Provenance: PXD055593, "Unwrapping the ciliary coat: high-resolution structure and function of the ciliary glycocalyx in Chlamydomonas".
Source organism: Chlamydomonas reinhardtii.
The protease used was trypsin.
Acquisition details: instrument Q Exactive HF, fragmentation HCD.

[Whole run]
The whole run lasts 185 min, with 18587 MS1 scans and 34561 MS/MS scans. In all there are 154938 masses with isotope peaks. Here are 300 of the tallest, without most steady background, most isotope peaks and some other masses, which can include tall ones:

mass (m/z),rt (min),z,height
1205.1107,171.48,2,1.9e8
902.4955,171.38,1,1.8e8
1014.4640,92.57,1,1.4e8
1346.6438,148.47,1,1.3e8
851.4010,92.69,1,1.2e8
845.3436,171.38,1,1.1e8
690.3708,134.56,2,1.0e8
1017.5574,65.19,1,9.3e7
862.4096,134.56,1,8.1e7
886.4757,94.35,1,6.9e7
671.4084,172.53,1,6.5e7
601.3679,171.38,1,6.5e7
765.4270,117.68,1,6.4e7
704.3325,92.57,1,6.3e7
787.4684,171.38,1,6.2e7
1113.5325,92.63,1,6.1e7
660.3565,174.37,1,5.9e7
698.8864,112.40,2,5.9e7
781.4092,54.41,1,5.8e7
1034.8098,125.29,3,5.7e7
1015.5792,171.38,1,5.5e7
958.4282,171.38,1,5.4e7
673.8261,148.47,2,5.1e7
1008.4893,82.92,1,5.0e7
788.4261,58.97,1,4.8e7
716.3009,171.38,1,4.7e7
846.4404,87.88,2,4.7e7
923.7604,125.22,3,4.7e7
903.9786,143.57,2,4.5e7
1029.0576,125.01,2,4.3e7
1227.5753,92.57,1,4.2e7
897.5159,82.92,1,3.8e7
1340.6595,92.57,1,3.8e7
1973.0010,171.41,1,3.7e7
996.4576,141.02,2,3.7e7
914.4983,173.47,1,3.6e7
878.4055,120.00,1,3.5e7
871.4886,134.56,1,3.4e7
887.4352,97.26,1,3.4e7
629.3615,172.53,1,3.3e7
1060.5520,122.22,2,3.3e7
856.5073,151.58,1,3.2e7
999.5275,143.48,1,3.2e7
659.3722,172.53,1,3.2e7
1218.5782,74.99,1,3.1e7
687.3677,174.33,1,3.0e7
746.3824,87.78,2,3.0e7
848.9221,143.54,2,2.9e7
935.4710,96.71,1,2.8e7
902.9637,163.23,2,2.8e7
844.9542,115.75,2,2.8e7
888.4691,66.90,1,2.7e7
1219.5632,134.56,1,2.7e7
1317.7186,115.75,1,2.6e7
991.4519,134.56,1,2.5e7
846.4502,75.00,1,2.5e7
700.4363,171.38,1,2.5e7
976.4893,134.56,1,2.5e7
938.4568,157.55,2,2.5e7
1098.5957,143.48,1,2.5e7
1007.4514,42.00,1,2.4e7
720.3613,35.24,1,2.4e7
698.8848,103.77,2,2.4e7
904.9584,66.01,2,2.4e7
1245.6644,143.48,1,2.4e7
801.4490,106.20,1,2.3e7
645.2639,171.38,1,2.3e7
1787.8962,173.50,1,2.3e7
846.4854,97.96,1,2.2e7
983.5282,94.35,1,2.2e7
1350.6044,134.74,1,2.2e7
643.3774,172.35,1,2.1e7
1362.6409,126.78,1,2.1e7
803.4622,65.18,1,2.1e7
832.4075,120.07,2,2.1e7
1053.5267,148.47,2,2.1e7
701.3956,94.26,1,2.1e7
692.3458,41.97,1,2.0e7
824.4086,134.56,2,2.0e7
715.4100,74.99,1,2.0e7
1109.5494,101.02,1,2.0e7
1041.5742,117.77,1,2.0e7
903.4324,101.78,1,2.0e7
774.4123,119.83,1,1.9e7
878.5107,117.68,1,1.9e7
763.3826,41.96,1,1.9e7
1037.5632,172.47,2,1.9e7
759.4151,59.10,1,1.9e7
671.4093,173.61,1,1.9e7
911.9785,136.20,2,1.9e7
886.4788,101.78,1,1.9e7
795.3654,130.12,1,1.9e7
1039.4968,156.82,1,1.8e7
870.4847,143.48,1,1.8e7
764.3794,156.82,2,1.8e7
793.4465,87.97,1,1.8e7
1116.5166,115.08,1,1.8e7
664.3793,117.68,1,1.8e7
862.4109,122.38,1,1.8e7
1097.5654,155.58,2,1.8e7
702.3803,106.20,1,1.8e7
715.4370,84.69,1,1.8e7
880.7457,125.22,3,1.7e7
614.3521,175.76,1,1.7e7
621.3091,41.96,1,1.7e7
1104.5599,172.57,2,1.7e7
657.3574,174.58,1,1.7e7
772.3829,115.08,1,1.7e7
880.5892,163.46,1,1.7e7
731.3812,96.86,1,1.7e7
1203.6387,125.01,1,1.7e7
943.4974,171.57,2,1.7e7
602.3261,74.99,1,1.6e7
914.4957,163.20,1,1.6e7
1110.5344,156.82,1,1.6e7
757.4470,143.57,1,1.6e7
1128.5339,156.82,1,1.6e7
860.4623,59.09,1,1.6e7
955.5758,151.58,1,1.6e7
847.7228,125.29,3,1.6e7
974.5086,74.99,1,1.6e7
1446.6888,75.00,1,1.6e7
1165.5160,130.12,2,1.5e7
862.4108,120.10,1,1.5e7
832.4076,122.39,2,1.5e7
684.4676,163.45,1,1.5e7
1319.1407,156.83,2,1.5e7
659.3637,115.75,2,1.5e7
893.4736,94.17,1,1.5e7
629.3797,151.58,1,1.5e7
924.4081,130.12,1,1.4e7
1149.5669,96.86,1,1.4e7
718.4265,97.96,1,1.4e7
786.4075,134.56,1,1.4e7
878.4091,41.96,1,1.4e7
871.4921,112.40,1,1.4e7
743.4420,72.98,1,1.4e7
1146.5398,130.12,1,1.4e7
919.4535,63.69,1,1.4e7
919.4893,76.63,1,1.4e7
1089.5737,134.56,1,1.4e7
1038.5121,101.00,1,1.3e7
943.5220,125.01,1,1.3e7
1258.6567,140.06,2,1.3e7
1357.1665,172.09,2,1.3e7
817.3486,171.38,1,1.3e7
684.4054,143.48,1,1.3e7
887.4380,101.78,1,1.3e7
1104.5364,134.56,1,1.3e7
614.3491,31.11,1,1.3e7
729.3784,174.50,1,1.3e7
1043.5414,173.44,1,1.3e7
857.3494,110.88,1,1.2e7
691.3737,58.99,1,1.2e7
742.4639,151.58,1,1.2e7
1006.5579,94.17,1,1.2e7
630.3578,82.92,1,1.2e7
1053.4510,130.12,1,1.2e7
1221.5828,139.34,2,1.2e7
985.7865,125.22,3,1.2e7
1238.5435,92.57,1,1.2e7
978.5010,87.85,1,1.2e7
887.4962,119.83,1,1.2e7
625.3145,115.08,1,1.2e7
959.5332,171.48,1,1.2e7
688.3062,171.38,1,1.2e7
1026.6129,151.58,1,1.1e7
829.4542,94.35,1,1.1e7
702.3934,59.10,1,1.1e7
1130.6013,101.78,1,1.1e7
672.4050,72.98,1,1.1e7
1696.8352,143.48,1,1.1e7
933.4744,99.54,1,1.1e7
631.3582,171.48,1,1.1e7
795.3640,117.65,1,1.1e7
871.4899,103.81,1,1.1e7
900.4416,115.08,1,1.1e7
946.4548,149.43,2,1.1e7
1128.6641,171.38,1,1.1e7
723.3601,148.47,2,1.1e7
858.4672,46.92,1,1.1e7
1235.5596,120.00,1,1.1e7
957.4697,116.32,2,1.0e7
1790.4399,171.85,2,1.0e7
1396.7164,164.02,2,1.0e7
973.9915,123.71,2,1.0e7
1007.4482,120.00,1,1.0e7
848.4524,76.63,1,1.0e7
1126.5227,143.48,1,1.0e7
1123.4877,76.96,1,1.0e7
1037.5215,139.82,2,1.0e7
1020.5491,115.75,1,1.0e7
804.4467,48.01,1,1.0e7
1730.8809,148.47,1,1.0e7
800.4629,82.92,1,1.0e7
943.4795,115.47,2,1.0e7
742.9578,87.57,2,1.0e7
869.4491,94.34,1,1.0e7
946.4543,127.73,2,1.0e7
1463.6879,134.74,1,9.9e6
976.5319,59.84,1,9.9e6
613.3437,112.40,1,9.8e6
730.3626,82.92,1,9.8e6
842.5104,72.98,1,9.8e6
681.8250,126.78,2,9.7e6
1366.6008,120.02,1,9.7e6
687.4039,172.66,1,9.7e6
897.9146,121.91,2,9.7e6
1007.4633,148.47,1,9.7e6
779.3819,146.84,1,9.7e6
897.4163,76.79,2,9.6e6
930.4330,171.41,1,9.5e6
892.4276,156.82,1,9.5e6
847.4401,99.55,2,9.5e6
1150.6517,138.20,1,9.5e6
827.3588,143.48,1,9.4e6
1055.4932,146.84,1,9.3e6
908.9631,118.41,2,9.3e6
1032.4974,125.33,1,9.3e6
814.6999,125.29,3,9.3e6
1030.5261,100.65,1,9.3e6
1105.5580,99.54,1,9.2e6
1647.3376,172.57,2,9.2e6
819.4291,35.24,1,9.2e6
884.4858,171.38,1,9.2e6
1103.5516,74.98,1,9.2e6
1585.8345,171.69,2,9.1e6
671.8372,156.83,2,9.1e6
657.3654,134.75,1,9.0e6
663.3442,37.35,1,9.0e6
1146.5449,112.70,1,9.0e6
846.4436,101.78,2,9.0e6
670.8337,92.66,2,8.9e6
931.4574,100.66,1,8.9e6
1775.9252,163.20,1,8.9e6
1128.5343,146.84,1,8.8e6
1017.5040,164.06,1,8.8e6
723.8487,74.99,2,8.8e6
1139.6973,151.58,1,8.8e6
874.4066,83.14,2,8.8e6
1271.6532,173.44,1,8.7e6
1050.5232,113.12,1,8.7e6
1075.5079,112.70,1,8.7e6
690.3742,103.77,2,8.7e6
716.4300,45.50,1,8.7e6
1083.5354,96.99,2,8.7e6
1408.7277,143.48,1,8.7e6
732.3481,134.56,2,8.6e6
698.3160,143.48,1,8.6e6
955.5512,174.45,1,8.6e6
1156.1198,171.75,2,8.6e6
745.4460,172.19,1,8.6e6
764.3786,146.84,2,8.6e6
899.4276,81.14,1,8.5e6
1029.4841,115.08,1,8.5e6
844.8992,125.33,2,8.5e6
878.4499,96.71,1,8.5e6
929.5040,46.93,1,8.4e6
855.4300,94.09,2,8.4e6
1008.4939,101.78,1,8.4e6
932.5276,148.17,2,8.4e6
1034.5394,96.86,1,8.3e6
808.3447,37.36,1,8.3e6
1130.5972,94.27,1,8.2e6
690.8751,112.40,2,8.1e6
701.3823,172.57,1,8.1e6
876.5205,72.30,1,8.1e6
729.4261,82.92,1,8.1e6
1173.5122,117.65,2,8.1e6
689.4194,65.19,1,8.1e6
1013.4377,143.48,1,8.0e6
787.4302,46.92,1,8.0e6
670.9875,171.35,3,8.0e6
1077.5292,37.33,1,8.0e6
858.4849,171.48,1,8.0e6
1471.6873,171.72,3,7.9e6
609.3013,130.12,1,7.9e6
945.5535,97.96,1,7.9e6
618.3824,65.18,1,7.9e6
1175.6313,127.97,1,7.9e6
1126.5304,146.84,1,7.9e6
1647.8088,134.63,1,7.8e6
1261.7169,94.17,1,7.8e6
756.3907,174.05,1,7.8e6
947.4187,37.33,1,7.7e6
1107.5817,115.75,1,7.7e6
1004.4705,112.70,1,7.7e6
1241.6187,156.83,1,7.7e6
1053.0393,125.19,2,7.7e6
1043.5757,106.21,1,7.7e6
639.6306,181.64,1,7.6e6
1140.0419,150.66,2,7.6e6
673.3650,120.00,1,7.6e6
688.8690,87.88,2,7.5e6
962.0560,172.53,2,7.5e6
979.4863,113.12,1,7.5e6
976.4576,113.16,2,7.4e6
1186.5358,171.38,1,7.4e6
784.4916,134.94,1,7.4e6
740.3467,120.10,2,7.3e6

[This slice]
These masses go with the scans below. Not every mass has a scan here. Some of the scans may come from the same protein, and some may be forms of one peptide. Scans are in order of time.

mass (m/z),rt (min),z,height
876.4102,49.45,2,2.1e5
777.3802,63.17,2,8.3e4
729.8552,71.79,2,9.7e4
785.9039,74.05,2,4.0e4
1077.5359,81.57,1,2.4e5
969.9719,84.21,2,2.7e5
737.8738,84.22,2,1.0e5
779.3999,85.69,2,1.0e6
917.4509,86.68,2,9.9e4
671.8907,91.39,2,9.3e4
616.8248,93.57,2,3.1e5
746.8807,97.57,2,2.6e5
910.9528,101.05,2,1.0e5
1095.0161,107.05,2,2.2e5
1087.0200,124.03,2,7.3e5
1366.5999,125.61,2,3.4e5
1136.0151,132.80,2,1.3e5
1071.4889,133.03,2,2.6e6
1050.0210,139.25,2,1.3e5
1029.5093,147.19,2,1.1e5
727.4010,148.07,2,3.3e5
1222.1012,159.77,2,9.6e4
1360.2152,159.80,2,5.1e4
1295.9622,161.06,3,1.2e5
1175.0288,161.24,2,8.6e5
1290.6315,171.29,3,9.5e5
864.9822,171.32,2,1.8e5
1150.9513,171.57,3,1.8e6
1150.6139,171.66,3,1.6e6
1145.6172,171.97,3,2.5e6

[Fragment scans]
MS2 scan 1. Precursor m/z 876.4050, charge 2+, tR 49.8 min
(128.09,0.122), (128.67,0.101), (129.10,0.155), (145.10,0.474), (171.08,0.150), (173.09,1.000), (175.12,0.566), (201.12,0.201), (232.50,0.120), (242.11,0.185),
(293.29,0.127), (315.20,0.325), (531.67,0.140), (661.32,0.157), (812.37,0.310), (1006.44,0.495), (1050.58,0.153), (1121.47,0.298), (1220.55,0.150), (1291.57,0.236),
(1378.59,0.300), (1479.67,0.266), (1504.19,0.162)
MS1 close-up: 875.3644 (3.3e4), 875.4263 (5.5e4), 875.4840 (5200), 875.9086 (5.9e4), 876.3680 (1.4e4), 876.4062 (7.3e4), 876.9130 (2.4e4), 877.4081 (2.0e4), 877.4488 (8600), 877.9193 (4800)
Fragment ions: 175.12: y1 +R, 661.32: y5, 1006.44: y8 +SEE, 1121.47: y9 +D, 1220.55: y10 +V, 1291.57: y11 +A, 1378.59: y12 +S, 1479.67: y13 +T, 173.09: b2 +TA, 145.10: a2, 201.12: int VT
Rank 1: TAVTSAVDSEENKEDR via the M+1 peak (99%)

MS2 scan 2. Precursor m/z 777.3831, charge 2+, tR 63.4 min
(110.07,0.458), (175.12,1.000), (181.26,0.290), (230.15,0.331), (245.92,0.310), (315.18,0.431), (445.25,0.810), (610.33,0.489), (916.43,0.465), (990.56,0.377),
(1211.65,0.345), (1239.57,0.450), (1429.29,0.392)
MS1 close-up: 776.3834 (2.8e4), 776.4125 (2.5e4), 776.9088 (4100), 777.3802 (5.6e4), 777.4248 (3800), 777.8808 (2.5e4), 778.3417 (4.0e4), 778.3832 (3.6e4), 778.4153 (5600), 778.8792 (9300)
Fragment ions: 175.12: y1 +R, 445.25: y4 +AAQ, 916.43: y8, 1239.57: y11 +PPE, 315.18: b3 +SAR
Rank 1: SARPPEPC[Carbamidomethyl]VDAAQR (90%)

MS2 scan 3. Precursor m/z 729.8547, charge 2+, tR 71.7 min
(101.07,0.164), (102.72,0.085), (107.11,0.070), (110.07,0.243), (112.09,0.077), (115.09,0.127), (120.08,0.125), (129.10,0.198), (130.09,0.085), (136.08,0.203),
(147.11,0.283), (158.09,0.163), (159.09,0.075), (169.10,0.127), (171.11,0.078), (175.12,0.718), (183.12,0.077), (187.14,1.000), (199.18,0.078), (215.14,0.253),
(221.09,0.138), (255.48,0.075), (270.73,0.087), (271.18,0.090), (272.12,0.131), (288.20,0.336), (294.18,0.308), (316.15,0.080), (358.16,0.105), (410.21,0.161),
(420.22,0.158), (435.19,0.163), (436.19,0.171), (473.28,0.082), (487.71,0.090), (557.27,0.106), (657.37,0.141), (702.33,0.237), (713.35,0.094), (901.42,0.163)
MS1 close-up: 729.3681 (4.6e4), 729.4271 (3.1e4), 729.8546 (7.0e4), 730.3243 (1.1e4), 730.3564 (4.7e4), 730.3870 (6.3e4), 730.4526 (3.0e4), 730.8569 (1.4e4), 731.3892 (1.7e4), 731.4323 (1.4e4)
Fragment ions: 175.12: y1 +R, 420.22: y4 +STG, 557.27: y5 +H, 901.42: y8 +GTW, 215.14: b2 +TL, 158.09: y1-NH3, 187.14: a2, 272.12: int DVG, 358.16: int LED, 110.07: H immonium, 112.09: R-NH3 immonium, 159.09: W immonium
Rank 1: TLEDVGTWHSTGR (75%)

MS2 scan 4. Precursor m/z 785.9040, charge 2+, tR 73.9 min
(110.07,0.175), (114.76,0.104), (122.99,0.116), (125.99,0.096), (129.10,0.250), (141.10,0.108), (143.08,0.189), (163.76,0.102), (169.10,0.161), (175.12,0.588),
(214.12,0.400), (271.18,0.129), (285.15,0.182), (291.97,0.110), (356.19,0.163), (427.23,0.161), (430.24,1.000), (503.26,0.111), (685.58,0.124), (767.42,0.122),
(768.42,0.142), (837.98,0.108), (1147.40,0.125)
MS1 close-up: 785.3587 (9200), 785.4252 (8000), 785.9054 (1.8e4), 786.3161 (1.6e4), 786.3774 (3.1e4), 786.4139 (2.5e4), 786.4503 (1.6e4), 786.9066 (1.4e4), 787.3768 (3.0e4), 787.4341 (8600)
Fragment ions: none made
Rank 1: not identified

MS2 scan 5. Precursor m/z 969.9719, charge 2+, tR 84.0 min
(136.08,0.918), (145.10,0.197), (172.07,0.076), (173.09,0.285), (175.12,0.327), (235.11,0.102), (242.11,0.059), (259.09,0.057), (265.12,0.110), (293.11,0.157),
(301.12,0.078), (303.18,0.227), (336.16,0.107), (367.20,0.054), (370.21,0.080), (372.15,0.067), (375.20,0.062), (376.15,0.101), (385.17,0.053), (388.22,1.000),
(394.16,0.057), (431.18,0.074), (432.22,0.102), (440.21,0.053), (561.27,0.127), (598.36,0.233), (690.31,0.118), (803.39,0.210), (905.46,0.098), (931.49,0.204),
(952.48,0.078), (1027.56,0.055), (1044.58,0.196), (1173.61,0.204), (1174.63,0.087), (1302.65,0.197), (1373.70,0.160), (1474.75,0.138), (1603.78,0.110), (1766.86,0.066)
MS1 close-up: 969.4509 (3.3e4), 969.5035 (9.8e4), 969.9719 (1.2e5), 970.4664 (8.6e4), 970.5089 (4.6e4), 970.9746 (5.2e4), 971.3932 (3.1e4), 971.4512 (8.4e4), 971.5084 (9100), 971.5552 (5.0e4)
Fragment ions: 175.12: y1 +R, 303.18: y2 +Q, 432.22: y3 +E, 561.27: y4 +E, 690.31: y5 +E, 803.39: y6 +L, 931.49: y7 +K, 1044.58: y8 +L, 1173.61: y9 +E, 1302.65: y10 +E, 1373.70: y11 +A, 1474.75: y12 +T, 1603.78: y13 +E, 1766.86: y14 +Y, 173.09: b2 +TA, 336.16: b3 +Y, 1027.56: y8-NH3, 145.10: a2, 235.11: int AY, 259.09: int EE, 265.12: int YE-CO, 293.11: int YE, 376.15: int YET-H2O, 394.16: int YET, 431.18: int ETAE, 136.08: Y immonium
Rank 1: TAYETAEELKLEEEQR (99%)

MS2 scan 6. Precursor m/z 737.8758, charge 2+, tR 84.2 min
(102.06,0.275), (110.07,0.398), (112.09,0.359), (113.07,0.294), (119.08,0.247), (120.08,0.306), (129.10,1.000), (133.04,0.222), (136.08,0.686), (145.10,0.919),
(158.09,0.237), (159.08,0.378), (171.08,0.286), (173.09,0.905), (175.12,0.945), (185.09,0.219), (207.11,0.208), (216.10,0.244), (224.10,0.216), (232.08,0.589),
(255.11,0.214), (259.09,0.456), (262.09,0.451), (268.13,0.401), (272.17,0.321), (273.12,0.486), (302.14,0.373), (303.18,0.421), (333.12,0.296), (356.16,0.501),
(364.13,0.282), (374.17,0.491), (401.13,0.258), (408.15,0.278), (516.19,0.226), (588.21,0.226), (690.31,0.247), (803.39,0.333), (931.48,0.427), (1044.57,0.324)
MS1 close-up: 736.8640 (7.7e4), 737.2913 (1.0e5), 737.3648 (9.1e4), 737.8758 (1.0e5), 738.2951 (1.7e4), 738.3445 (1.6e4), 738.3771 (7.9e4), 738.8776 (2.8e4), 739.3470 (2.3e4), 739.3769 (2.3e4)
Compared with scan 5, this peptide measures about 464.19 Da lighter. The two peak together, so the shorter may have broken off the longer in the ion source. Shared peaks include scan 5's b2, y1, y2, y5, y6, y7 and y8.
Fragment ions: 175.12: y1 +R, 303.18: y2 +Q, 690.31: y5 +EEE, 803.39: y6 +L, 931.48: y7 +K, 1044.57: y8 +L, 173.09: b2 +TA, 302.14: b3 +E, 158.09: y1-NH3, 145.10: a2, 102.06: E immonium, 112.09: R-NH3 immonium
Rank 1: TAEELKLEEEQR (99%)

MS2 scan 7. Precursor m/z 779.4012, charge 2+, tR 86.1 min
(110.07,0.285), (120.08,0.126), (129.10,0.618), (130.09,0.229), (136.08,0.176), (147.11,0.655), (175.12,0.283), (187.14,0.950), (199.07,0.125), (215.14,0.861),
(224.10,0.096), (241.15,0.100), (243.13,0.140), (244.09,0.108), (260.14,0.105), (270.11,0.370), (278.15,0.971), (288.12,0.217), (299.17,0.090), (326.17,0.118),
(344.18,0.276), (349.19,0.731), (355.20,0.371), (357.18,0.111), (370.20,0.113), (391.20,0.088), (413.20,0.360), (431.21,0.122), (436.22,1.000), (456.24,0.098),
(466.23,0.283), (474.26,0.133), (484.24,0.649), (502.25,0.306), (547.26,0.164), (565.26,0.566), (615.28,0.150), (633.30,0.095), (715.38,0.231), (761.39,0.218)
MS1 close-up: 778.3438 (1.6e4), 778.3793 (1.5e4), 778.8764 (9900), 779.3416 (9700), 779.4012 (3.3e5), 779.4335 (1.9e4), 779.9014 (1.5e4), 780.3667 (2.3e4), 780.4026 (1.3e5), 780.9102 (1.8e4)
Fragment ions: none made
Rank 1: unidentified

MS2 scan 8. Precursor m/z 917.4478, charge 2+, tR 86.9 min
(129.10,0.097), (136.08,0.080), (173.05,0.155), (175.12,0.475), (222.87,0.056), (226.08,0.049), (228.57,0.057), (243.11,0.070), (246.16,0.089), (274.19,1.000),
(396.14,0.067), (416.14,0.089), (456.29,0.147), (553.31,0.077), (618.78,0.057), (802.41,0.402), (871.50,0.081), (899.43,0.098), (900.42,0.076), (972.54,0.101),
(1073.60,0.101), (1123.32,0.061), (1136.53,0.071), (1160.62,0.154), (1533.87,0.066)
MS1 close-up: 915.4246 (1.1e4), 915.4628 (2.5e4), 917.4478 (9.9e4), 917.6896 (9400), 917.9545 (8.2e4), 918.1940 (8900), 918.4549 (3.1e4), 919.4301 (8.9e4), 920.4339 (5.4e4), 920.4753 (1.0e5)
Fragment ions: 175.12: y1 +R, 246.16: y2 +A, 456.29: y4 +PL, 871.50: y8, 972.54: y9 +T, 1073.60: y10 +T, 1160.62: y11 +S, 173.05: b2 +DG, 553.31: y5-NH3, 226.08: b3-H2O
Rank 1: DGASTNQSTTSTLNPLAR (90%)

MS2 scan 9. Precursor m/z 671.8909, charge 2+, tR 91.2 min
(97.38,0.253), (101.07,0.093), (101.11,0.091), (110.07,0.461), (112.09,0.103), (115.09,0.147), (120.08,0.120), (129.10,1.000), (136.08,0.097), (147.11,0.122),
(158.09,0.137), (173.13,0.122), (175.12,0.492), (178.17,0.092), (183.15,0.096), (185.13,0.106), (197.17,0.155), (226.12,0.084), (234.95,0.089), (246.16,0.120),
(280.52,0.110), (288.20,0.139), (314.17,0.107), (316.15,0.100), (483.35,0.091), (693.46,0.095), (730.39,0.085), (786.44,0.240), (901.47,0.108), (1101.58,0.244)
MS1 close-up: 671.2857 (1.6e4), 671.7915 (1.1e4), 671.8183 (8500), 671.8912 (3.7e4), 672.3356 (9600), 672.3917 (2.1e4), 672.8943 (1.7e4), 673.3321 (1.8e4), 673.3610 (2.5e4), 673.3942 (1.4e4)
Fragment ions: 175.12: y1 +R, 288.20: y2 +L, 786.44: y6, 901.47: y7 +D, 1101.58: y9 +TV, 158.09: y1-NH3, 101.11: a1, 316.15: int TVD, 101.07: Q immonium, 112.09: R-NH3 immonium
Rank 1: KITVDLEQQLR (99%)

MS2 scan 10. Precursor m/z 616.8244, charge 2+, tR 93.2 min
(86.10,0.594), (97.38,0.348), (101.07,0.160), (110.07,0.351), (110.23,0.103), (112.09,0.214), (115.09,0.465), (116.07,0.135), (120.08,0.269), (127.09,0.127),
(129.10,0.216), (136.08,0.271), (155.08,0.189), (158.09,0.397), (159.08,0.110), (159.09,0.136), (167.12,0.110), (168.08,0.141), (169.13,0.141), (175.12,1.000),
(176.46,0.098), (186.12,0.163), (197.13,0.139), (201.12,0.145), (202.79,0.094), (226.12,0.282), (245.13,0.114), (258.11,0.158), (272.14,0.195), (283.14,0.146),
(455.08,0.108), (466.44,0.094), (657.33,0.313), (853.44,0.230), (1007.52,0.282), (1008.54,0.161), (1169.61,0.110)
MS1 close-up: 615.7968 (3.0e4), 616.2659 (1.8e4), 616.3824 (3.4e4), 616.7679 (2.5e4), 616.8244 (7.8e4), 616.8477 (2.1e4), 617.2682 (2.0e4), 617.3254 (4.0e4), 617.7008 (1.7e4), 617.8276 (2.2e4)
Fragment ions: 175.12: y1 +R, 657.33: y6, 853.44: y8 +PV, 1007.52: y10 +GP, 226.12: b2 +PQ, 283.14: b3 +G, 158.09: y1-NH3, 272.14: y2-H2O, 101.07: Q immonium, 112.09: R-NH3 immonium
Rank 1: PQGPPVPAQADR (75%)

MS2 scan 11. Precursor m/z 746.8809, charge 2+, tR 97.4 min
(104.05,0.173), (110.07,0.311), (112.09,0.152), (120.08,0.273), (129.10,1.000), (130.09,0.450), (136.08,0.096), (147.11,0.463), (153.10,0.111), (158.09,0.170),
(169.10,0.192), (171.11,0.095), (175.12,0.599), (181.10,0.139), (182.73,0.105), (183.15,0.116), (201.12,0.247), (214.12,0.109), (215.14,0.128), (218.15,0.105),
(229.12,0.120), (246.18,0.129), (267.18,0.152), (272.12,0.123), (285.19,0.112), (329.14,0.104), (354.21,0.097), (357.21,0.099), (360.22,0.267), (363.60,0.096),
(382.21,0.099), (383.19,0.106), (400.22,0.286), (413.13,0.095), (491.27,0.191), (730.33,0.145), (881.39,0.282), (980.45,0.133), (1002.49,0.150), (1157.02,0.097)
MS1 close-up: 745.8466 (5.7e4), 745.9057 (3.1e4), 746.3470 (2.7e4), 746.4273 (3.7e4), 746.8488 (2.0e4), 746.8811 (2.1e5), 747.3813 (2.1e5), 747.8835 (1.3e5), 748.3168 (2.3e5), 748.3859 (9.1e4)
Fragment ions: 147.11: y1 +K, 246.18: y2 +V, 360.22: y4 +GG, 491.27: y5 +M, 881.39: y9, 980.45: y10 +V, 285.19: b3 +KGV, 400.22: b4 +D, 1002.49: b10, 129.10: y1-H2O, 130.09: y1-NH3, 169.10: b2-NH3, 267.18: b3-H2O, 382.21: b4-H2O, 383.19: b4-NH3, 201.12: int DI-CO, 214.12: int GGV, 229.12: int DI, 272.12: int GVD, 104.05: M immonium
Rank 1: KGVDIVGMSDMGGVK (99%)

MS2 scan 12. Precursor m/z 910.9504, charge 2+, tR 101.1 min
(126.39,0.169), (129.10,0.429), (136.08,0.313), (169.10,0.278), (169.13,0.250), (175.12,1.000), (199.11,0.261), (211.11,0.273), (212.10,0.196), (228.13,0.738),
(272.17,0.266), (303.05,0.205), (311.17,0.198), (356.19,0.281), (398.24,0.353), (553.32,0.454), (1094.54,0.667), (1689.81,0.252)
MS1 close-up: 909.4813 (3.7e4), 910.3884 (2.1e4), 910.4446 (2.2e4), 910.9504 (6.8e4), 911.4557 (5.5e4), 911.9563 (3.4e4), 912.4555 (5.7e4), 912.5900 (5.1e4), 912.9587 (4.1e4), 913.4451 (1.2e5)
Fragment ions: 175.12: y1 +R, 553.32: y5, 1094.54: y9, 228.13: b2 +VQ, 356.19: b3 +Q, 211.11: b2-NH3
Rank 1: VQQLEEPWEEGALHR (90%)

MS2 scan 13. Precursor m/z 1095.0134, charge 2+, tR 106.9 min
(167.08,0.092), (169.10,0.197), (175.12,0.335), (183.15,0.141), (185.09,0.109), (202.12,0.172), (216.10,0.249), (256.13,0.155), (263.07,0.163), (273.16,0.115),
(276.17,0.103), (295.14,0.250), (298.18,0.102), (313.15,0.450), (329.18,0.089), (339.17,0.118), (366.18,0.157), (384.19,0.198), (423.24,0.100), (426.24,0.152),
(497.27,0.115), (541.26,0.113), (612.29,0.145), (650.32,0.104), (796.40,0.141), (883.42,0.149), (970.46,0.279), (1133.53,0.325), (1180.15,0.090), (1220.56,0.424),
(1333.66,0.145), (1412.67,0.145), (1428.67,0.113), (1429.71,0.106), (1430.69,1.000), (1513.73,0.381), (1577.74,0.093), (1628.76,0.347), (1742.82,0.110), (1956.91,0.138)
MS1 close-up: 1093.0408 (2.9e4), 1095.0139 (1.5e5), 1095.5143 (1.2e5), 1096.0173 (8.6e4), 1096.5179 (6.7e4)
Fragment ions: 175.12: y1 +R, 276.17: y2 +T, 423.24: y3 +F, 796.40: y7, 970.46: y9 +SS, 1133.53: y10 +Y, 1220.56: y11 +S, 1430.69: y13 +PL, 1577.74: y14 +M[Oxidation], 169.10: b2 +AP, 256.13: b3 +S, 384.19: b4 +Q, 497.27: b5 +L, 612.29: b6 +D, 1412.67: y13-H2O, 1513.73: y14-CH4SO, 1628.76: y15-CH4SO, 366.18: b4-H2O, 167.08: int PS-H2O, 185.09: int PS, 216.10: int SQ, 263.07: int DM[Oxidation], 295.14: int PSQ-H2O, 298.18: int PLS, 313.15: int PSQ, 329.18: int SQL, 541.26: int PSQLD
Rank 1: APSQLDM[Oxidation]PLSYSSSSQAFTR (99%)

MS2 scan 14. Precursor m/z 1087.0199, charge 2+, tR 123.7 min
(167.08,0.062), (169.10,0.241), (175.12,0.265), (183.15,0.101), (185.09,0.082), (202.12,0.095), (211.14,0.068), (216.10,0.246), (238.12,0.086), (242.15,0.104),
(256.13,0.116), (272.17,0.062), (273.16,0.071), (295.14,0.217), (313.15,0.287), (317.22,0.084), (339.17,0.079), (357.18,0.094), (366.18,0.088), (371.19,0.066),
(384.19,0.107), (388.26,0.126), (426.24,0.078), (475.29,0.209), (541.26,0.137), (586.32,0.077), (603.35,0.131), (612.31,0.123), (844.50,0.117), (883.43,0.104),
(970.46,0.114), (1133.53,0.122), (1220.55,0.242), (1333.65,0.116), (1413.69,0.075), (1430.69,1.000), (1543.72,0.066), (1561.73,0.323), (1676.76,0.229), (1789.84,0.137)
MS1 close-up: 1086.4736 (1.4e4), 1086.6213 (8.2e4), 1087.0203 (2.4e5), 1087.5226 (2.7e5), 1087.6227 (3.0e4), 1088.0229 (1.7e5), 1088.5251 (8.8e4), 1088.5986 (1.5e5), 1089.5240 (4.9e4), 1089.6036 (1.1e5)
Compared with scan 13, this peptide measures about 15.99 Da lighter. The peaks in common include scan 13's b3, b4, b6, y1, y9, y10, y11 and y13. Shifted by that mass: scan 13's y14 to 1561.73.
Fragment ions: 175.12: y1 +R, 883.43: y8, 970.46: y9 +S, 1133.53: y10 +Y, 1220.55: y11 +S, 1333.65: y12 +L, 1430.69: y13 +P, 1561.73: y14 +M, 1676.76: y15 +D, 1789.84: y16 +L, 169.10: b2 +AP, 256.13: b3 +S, 384.19: b4 +Q, 612.31: b6 +LD, 1413.69: y13-NH3, 1543.72: y14-H2O, 238.12: b3-H2O, 366.18: b4-H2O, 167.08: int PS-H2O, 183.15: int PL-CO, 185.09: int PS, 211.14: int PL, 216.10: int SQ, 242.15: int QL, 295.14: int PSQ-H2O, 313.15: int PSQ, 357.18: int QLD, 426.24: int PSQL, 541.26: int PSQLD
Rank 1: APSQLDMPLSYSSSSQAFTR (99%)

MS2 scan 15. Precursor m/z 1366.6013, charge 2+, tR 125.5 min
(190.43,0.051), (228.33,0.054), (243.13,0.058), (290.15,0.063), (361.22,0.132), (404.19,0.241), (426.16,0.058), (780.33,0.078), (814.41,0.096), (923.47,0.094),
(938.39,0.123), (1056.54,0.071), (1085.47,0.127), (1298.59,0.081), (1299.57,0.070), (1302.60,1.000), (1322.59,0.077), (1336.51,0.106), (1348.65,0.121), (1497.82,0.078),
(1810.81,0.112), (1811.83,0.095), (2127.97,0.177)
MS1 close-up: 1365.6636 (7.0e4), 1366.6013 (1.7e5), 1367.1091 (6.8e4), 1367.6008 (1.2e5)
Fragment ions: none made
Rank 1: no peptide assigned

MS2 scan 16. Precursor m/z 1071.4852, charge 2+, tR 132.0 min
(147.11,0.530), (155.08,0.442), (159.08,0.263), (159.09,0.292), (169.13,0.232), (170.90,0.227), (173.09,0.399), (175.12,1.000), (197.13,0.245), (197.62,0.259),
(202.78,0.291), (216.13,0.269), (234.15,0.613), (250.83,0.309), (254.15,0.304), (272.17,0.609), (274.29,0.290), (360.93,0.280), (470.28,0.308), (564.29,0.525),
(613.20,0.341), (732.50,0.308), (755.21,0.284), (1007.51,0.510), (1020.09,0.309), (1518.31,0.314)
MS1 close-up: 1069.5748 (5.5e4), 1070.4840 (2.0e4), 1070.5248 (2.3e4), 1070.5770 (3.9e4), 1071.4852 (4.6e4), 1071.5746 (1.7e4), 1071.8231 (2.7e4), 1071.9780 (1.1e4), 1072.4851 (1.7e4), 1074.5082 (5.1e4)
Fragment ions: none made
Rank 1: unknown

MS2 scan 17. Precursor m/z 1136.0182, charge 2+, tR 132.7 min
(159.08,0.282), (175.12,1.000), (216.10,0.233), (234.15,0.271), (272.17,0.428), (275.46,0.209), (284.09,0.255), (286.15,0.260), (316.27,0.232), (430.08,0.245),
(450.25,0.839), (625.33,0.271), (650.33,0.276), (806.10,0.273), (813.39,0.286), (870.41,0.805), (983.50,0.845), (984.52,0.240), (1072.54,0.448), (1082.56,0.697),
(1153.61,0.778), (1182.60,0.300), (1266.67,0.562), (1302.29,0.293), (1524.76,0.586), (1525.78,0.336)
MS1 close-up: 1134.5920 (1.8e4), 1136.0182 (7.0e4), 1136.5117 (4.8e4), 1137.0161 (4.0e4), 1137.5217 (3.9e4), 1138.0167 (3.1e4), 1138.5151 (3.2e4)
Fragment ions: 175.12: y1 +R, 450.25: y3 +FQ, 650.33: y5 +AE, 813.39: y6 +Y, 870.41: y7 +G, 983.50: y8 +I, 1082.56: y9 +V, 1153.61: y10 +A, 1266.67: y11 +L, 1524.76: y14 +GSN, 286.15: y2-NH3, 625.33: y11-NH3++, 284.09: b3-H2O, 159.08: a2, 216.10: int NT
Rank 1: ADDDDNTGSNLAVIGYAEFQR (99%)

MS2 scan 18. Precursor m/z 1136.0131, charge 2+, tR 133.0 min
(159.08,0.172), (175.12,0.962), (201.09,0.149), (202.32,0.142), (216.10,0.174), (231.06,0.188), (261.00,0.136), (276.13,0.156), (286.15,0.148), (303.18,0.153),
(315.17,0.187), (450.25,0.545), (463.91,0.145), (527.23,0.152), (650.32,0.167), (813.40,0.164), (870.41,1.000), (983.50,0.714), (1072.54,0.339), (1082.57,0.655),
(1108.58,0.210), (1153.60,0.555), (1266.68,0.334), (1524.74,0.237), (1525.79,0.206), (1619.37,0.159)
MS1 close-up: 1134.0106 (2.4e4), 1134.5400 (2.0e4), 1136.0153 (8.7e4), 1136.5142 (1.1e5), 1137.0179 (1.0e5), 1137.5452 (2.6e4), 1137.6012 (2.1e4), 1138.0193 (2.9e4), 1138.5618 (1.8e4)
The same precursor as scan 17 and at about the same time. The peaks in common include that scan's y3, y5, y6, y7, y8, y9, y10 and y11.
Fragment ions: 175.12: y1 +R, 303.18: y2 +Q, 450.25: y3 +F, 650.32: y5 +AE, 813.40: y6 +Y, 870.41: y7 +G, 983.50: y8 +I, 1082.57: y9 +V, 1153.60: y10 +A, 1266.68: y11 +L, 286.15: y2-NH3, 159.08: a2, 201.09: int AE, 216.10: int NT, 231.06: int DD, 276.13: int FQ, 315.17: int SNL
Rank 1: ADDDDNTGSNLAVIGYAEFQR (99%)

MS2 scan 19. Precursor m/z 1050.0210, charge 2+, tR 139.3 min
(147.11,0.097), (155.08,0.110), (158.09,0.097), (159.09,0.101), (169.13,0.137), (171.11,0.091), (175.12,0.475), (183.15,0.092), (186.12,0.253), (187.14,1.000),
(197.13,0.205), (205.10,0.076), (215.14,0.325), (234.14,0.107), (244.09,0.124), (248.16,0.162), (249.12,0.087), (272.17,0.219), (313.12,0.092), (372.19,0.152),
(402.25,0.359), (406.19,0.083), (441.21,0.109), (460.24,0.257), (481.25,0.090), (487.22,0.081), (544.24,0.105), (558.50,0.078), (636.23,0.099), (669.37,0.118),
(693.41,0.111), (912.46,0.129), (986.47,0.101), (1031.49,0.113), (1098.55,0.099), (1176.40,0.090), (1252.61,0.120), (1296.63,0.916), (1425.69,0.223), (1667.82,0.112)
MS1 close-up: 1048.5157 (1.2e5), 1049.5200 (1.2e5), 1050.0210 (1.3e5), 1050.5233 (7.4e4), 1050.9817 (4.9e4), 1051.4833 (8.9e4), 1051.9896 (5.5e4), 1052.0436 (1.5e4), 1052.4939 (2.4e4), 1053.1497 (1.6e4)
Fragment ions: 175.12: y1 +R, 669.37: y5, 912.46: y7 +NE, 1098.55: y8 +W, 1296.63: y10 +PT, 1425.69: y11 +E, 1667.82: y14 +GGK, 215.14: b2 +TI, 158.09: y1-NH3, 197.13: b2-H2O, 187.14: a2, 186.12: int GK, 244.09: int NE, 249.12: int FT, 372.19: int GGKE, 159.09: W immonium
Rank 1: TITDGGKEPTWNEVFTFR via the M+1 peak (90%)

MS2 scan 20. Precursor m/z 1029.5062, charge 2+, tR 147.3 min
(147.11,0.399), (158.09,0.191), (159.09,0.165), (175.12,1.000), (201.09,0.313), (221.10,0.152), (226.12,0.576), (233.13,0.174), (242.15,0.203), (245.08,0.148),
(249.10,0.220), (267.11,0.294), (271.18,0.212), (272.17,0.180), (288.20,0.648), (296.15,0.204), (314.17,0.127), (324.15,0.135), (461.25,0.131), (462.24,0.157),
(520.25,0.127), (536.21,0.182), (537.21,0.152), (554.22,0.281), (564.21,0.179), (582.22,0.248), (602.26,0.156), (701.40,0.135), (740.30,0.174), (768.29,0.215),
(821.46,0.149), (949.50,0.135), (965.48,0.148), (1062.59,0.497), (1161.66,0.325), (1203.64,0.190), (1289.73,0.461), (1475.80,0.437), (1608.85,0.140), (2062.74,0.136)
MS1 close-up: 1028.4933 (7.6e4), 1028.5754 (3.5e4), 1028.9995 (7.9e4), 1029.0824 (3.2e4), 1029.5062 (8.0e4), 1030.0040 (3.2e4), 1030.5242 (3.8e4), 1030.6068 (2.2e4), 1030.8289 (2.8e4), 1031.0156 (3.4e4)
Fragment ions: 175.12: y1 +R, 288.20: y2 +L, 821.46: y7, 949.50: y8 +Q, 1062.59: y9 +L, 1161.66: y10 +V, 1289.73: y11 +Q, 1475.80: y12 +W, 201.09: b2 +EA, 582.22: b5 +DEH, 768.29: b6 +W, 158.09: y1-NH3, 271.18: y2-NH3, 564.21: b5-H2O, 554.22: a5, 740.30: a6, 242.15: int LQ, 245.08: int DE, 249.10: int EH-H2O, 267.11: int EH, 296.15: int HW-CO, 324.15: int HW, 159.09: W immonium
Rank 1: EADEHWQVLQLYAGELR via the M+1 peak (99%)

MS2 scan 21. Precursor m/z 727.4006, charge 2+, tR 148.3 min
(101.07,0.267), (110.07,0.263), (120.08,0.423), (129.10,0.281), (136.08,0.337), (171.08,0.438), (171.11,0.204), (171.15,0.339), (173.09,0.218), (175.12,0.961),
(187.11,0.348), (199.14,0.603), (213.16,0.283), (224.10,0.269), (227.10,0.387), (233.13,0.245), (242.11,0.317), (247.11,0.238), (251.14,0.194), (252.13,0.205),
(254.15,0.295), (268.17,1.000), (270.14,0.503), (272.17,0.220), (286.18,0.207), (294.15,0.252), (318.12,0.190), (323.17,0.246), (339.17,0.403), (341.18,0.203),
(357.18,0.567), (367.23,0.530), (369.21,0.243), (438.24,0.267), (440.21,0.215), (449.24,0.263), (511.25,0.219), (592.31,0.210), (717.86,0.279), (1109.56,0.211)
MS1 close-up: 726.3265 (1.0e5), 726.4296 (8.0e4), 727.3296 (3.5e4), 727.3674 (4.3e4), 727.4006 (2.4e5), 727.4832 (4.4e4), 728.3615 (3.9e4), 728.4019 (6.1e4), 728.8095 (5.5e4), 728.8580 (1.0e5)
Fragment ions: none made
Rank 1: no peptide assigned

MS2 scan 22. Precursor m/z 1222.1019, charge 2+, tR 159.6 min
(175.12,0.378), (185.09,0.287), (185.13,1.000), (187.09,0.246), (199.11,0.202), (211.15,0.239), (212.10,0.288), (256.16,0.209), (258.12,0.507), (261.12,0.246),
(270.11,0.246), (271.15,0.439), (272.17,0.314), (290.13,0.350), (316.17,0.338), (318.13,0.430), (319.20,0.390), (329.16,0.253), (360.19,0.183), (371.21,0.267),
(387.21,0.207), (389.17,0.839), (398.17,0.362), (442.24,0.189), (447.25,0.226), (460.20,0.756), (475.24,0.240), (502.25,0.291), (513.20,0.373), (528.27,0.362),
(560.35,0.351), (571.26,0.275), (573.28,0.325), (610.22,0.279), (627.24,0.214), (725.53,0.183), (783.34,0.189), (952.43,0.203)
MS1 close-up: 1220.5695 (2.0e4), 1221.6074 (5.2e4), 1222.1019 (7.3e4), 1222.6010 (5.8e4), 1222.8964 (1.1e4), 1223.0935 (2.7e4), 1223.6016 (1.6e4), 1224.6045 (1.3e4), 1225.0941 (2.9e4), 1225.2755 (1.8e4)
Fragment ions: 319.20: y3 +TAK, 447.25: y4 +Q, 560.35: y5 +L, 185.13: b2 +IA, 316.17: b3 +M, 502.25: b4 +W, 573.28: b5 +A, 270.11: int PDG, 371.21: int WAL, 389.17: int AMW, 398.17: int PDGQ, 460.20: int AMWA, 513.20: int PDGQD
Rank 1: IAMWALPDGQDNPTWADLQTAK via the M+1 peak (85%)

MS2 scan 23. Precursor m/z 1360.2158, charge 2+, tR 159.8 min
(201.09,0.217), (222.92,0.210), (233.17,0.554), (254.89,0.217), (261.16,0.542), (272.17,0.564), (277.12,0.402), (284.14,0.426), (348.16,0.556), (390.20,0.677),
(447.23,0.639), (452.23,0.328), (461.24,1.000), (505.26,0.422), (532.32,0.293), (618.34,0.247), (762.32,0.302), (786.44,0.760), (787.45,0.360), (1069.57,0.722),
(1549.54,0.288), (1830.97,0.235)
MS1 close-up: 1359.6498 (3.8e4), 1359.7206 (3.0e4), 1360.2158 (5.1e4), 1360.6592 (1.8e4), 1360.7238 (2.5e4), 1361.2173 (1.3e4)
Fragment ions: 505.26: y5, 618.34: y6 +I, 786.44: y8 +PA, 1069.57: y10 +PW, 261.16: b2 +IF, 390.20: b3 +E, 461.24: b4 +A, 233.17: a2, 201.09: int EA, 277.12: int FE, 284.14: int PW, 348.16: int FEA, 447.23: int FEAV, 452.23: int PWPA
Rank 1: IFEAVVTKPVDFTSDPWPAISEAAK via the M+1 peak (90%)

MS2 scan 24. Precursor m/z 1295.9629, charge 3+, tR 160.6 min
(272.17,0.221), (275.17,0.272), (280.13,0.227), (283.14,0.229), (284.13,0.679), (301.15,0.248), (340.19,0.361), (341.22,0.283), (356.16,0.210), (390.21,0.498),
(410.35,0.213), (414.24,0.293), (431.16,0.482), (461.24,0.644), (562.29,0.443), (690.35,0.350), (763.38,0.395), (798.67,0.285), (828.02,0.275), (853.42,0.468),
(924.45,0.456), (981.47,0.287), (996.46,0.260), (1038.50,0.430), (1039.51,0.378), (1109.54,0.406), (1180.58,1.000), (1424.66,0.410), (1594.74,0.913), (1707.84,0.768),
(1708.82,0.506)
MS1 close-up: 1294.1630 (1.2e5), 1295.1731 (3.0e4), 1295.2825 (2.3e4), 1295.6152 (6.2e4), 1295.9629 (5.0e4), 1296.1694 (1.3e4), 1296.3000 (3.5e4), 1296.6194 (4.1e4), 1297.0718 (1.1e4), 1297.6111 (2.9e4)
Fragment ions: 390.21: y3 +SQR, 461.24: y4 +A, 562.29: y5 +T, 690.35: y6 +Q, 853.42: y7 +Y, 924.45: y8 +A, 1038.50: y9 +N, 1109.54: y10 +A, 1180.58: y11 +A, 1424.66: y13 +ED, 1594.74: y15 +GL, 1707.84: y16 +L, 301.15: b3 +GKD, 981.47: b9, 283.14: b3-H2O, 284.13: b3-NH3, 340.19: int PLE, 341.22: int AVLG, 431.16: int PEGM[Oxidation]
Rank 1: GKDTLTYMAAPEGM[Oxidation]PLEGQAVLGLEDAANAYQTASQR via the M+2 peak (85%)

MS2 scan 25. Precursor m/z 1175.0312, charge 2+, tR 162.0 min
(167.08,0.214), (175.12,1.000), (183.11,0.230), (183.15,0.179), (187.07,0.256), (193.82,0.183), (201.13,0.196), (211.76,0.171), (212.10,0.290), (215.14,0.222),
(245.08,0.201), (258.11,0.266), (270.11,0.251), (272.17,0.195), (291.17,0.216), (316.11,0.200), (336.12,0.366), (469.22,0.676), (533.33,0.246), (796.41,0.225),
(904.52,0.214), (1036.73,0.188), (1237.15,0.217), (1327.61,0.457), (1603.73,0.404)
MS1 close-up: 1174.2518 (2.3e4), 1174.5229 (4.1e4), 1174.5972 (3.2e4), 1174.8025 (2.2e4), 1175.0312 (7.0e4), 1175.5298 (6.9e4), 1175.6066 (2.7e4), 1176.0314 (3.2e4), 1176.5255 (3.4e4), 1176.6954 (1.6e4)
Fragment ions: 175.12: y1 +R, 469.22: y3 +MY, 796.41: y6 +VLD, 1327.61: y11, 1603.73: y13 +FE, 336.12: b3 +GYD, 183.11: int TV-H2O, 187.07: int DA, 201.13: int TV
Rank 1: GYDATTHFETTVDDVLDMYR (90%)

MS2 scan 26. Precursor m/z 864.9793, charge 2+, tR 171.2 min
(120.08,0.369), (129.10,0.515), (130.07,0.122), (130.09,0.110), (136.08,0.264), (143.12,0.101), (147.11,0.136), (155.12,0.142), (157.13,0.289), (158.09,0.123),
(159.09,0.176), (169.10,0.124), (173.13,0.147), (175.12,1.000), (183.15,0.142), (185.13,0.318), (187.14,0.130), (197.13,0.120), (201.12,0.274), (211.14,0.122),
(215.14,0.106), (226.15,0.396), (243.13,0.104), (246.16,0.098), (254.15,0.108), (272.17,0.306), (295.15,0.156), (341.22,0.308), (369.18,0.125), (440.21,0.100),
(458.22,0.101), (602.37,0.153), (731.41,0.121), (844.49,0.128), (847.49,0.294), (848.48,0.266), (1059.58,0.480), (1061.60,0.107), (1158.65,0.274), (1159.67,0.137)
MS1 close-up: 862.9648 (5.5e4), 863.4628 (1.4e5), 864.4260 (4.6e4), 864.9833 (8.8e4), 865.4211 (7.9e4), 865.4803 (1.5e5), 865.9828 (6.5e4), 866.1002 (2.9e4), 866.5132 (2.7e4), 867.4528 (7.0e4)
Fragment ions: 175.12: y1 +R, 246.16: y2 +A, 602.37: y6, 731.41: y7 +E, 844.49: y8 +L, 1059.58: y10 +SQ, 1158.65: y11 +V, 185.13: b2 +IA, 458.22: b5 +ADS, 158.09: y1-NH3, 440.21: b5-H2O, 157.13: a2, 341.22: int AVVA
Rank 1: IAADSLVSQLESAVVAR (99%)

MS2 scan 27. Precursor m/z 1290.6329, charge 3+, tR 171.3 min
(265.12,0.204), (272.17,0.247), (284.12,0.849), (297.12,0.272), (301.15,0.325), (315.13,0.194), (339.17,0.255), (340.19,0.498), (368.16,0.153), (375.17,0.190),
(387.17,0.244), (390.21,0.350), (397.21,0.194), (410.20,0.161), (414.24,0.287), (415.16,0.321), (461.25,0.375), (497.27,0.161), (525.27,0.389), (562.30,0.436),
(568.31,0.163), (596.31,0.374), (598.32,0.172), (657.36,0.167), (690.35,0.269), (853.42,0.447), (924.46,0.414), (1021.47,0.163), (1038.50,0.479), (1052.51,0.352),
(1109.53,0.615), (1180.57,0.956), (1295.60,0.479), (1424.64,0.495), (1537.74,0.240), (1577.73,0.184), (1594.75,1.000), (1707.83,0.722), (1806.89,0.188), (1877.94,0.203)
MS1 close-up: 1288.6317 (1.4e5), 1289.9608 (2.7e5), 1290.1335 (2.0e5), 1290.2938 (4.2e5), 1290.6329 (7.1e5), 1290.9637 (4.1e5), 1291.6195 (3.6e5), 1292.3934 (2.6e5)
Fragment ions: 390.21: y3 +SQR, 461.25: y4 +A, 562.30: y5 +T, 690.35: y6 +Q, 853.42: y7 +Y, 924.46: y8 +A, 1038.50: y9 +N, 1109.53: y10 +A, 1180.57: y11 +A, 1295.60: y12 +D, 1424.64: y13 +E, 1537.74: y14 +L, 1594.75: y15 +G, 1707.83: y16 +L, 1806.89: y17 +V, 1877.94: y18 +A, 301.15: b3 +GKD, 1052.51: b10, 1021.47: y9-NH3, 1577.73: y15-NH3, 284.12: b3-NH3, 497.27: b5-H2O, 598.32: b6-H2O, 265.12: int TY, 297.12: int EGQ-H2O, 315.13: int EGQ, 340.19: int PLE, 397.21: int PLEG, 415.16: int PEGM, 525.27: int PLEGQ, 596.31: int PLEGQA
Rank 1: GKDTLTYMAAPEGMPLEGQAVLGLEDAANAYQTASQR via the M+2 peak (95%)

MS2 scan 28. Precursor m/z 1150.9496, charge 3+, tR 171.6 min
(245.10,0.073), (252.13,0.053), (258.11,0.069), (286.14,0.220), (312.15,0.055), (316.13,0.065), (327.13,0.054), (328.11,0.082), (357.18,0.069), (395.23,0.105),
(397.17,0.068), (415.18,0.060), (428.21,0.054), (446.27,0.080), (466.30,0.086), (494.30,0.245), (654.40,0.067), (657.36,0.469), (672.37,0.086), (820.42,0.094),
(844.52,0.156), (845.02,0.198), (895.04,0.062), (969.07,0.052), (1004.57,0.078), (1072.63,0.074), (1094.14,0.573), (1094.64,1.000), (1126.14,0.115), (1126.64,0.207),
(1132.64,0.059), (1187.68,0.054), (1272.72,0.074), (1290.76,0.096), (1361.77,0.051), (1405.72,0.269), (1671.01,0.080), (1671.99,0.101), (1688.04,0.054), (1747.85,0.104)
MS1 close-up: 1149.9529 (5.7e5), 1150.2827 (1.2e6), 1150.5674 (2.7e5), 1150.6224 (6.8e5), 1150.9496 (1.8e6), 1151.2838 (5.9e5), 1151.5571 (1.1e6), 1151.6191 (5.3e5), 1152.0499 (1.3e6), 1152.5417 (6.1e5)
Fragment ions: 446.27: y4, 672.37: y6 +PE, 654.40: y12++, 844.52: y16++, 895.04: y17++ +T, 1126.14: y21++, 286.14: b3 +VEG, 1094.64: y10-NH3, 1290.76: y12-NH3, 1671.01: y16-NH3, 1094.14: y21-CH4SO++, 258.11: int DAA, 316.13: int PM[Oxidation]A, 357.18: int GLDA, 415.18: int EGLD, 845.02: y16++ iso1, 1126.64: y21++ iso1
Rank 1: VEGLDAAAN[Deamidated]GIADPM[Oxidation]AFTPVLAPVAVLRPETVAR via the M+2 peak (50%); else VEGLDAAANGIADPM[Oxidation]AFTPVLAPVAVLRPETVAR via the M+3 peak (5%)
Deamidation and a 13C precursor both add about 1 Da.

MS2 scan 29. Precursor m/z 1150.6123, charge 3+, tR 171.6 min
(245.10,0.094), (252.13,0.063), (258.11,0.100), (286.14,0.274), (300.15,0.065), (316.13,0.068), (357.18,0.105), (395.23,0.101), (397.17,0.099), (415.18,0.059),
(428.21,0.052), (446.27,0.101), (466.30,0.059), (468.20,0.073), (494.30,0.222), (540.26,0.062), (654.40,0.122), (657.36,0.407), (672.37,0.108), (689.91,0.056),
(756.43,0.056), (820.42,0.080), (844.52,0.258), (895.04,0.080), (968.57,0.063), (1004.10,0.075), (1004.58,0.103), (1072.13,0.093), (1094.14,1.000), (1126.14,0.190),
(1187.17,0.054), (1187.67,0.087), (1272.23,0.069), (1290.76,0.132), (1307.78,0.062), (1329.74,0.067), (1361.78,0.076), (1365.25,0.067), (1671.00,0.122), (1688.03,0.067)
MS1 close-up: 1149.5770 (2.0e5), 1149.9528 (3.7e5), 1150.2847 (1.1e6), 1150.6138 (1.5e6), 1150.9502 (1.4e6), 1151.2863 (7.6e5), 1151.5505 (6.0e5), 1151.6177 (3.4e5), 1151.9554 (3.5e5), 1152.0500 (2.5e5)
Fragment ions: 446.27: y4, 672.37: y6 +PE, 1307.78: y12, 654.40: y12++, 689.91: y13++ +A, 1688.03: y16 +PVL, 844.52: y16++, 895.04: y17++ +T, 968.57: y18++ +F, 1004.10: y19++ +A, 1126.14: y21++ +PM[Oxidation], 286.14: b3 +VEG, 1290.76: y12-NH3, 1361.78: y13-NH3, 1671.00: y16-NH3, 1094.14: y21-CH4SO++, 258.11: int DAA, 300.15: int EGL, 316.13: int PM[Oxidation]A, 357.18: int GLDA, 415.18: int EGLD
Rank 1: VEGLDAAAN[Deamidated]GIADPM[Oxidation]AFTPVLAPVAVLRPETVAR via the M+1 peak (80%); else VEGLDAAANGIADPM[Oxidation]AFTPVLAPVAVLRPETVAR via the M+2 peak (5%)
Deamidation and a 13C precursor both add about 1 Da.

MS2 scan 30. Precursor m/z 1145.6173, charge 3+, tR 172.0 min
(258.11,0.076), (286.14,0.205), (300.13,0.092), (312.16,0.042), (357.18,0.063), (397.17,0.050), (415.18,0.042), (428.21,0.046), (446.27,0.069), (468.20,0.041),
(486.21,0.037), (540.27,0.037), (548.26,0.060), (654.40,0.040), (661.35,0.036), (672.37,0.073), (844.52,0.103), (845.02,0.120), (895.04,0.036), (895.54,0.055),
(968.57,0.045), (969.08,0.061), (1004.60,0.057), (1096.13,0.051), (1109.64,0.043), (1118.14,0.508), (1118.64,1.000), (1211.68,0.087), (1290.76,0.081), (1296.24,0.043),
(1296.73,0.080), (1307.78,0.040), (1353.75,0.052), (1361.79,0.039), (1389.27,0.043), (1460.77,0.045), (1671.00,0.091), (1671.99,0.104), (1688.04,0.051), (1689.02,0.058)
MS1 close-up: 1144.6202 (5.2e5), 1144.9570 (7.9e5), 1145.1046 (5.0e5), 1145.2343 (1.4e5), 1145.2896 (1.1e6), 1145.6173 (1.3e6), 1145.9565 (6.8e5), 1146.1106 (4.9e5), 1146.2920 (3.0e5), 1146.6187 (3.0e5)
Fragment ions: 446.27: y4, 672.37: y6 +PE, 1307.78: y12, 654.40: y12++, 1688.04: y16, 844.52: y16++, 895.04: y17++ +T, 968.57: y18++ +F, 1118.14: y21++ +PMA, 1296.24: y25++, 1353.75: y26++ +N[Deamidated], 1389.27: y27++ +A, 286.14: b3 +VEG, 1290.76: y12-NH3, 1361.79: y13-NH3, 1671.00: y16-NH3, 1109.64: y21-NH3++, 258.11: int DAA, 357.18: int GLDA, 845.02: y16++ iso1, 895.54: y17++ iso1, 969.08: y18++ iso1, 1118.64: y21++ iso1, 1296.73: y25++ iso1, 1671.99: y16-NH3 iso1
Rank 1: VEGLDAAAN[Deamidated]GIADPMAFTPVLAPVAVLRPETVAR via the M+2 peak (90%)

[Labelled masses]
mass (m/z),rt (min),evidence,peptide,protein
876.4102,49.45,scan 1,TAVTSAVDSEENKEDR via the M+1 peak,Ion transport domain-containing protein (A0A2K3DE40)
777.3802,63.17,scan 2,SARPPEPC[Carbamidomethyl]VDAAQR,Uncharacterized protein (A8JHR6)
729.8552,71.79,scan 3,TLEDVGTWHSTGR (uncertain),"Trichohyalin-plectin-homology domain-containing protein (A0A2K3DZY8), if the peptide is right"
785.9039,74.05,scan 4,no label,-
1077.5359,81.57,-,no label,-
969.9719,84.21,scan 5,TAYETAEELKLEEEQR,Trichohyalin-plectin-homology domain-containing protein (A0A2K3DZY8)
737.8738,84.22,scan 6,TAEELKLEEEQR,Trichohyalin-plectin-homology domain-containing protein (A0A2K3DZY8)
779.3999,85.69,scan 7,no label,-
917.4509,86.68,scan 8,DGASTNQSTTSTLNPLAR,Ion transport domain-containing protein (A0A2K3DE40)
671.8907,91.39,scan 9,KITVDLEQQLR,Trichohyalin-plectin-homology domain-containing protein (A0A2K3DZY8)
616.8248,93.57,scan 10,PQGPPVPAQADR (uncertain),"Uncharacterized protein (A0A2K3CZ11), if the peptide is right"
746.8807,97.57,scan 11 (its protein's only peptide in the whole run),KGVDIVGMSDMGGVK,Uncharacterized protein (A8JG73) (rests on one peptide)
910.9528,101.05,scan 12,VQQLEEPWEEGALHR,Uncharacterized protein (A0A2K3CZ11)
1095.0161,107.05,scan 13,APSQLDM[Oxidation]PLSYSSSSQAFTR,Uncharacterized protein (A8JHR6)
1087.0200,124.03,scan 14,APSQLDMPLSYSSSSQAFTR,Uncharacterized protein (A8JHR6)
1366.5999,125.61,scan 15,no label,-
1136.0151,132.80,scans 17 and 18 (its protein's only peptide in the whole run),ADDDDNTGSNLAVIGYAEFQR,Uncharacterized protein (A0A2K3CQJ3) (rests on one peptide)
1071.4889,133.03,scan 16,no label,-
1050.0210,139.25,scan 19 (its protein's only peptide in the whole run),TITDGGKEPTWNEVFTFR via the M+1 peak,Uncharacterized protein (A8IPQ9) (rests on one peptide)
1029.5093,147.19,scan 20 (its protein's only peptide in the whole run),EADEHWQVLQLYAGELR via the M+1 peak,Uncharacterized protein (A0A2K3CQJ3) (rests on one peptide)
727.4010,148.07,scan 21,no label,-
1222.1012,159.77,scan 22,IAMWALPDGQDNPTWADLQTAK via the M+1 peak,Ion transport domain-containing protein (A0A2K3DE40)
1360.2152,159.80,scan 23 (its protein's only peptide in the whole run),IFEAVVTKPVDFTSDPWPAISEAAK via the M+1 peak,Uncharacterized protein (A8IPQ9) (rests on one peptide)
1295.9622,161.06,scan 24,GKDTLTYMAAPEGM[Oxidation]PLEGQAVLGLEDAANAYQTASQR via the M+2 peak,Uncharacterized protein (A8JHR6)
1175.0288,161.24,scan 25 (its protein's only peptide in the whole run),GYDATTHFETTVDDVLDMYR,Guanosine nucleotide diphosphate dissociation inhibitor (A8J146) (rests on one peptide)
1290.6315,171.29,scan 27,GKDTLTYMAAPEGMPLEGQAVLGLEDAANAYQTASQR via the M+2 peak,Uncharacterized protein (A8JHR6)
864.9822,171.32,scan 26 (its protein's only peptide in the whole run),IAADSLVSQLESAVVAR,Uncharacterized protein (A0A2K3E7E5) (rests on one peptide)
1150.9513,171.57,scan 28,VEGLDAAAN[Deamidated]GIADPM[Oxidation]AFTPVLAPVAVLRPETVAR via the M+2 peak (uncertain),"Uncharacterized protein (A8JHR6), if the peptide is right"
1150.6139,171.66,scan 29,VEGLDAAAN[Deamidated]GIADPM[Oxidation]AFTPVLAPVAVLRPETVAR via the M+1 peak (uncertain),Uncharacterized protein (A8JHR6)
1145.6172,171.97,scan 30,VEGLDAAAN[Deamidated]GIADPMAFTPVLAPVAVLRPETVAR via the M+2 peak,Uncharacterized protein (A8JHR6)

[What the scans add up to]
- Scans 1, 8 and 22: 3 peptides of Ion transport domain-containing protein (CHLRE_09g390578v5, A0A2K3DE40). These scans cover residues 239-254, 664-685 and 1100-1117 of its 1404 residues.
- Scans 2, 13, 14, 24, 27, 29 and 30: 4 peptides of Uncharacterized protein (CHLRE_12g485000v5, A8JHR6). These scans cover residues 160-230, 338-351 and 424-443 of its 471 residues. Scan 28 may belong here too.
- Scans 5, 6 and 9: 3 peptides of Trichohyalin-plectin-homology domain-containing protein (CHLRE_02g073500v5, A0A2K3DZY8). These scans cover residues 258-273 and 385-395 of its 502 residues. Scan 3 may belong here too.
- Scans 17, 18 and 20: 2 peptides of Uncharacterized protein (CHLRE_17g723950v5, A0A2K3CQJ3). These scans cover residues 188-204 and 215-235 of its 576 residues.
- Scans 19 and 23: 2 peptides of Uncharacterized protein (CHLRE_17g705000v5, A8IPQ9). These scans cover residues 50-67 and 379-403 of its 613 residues.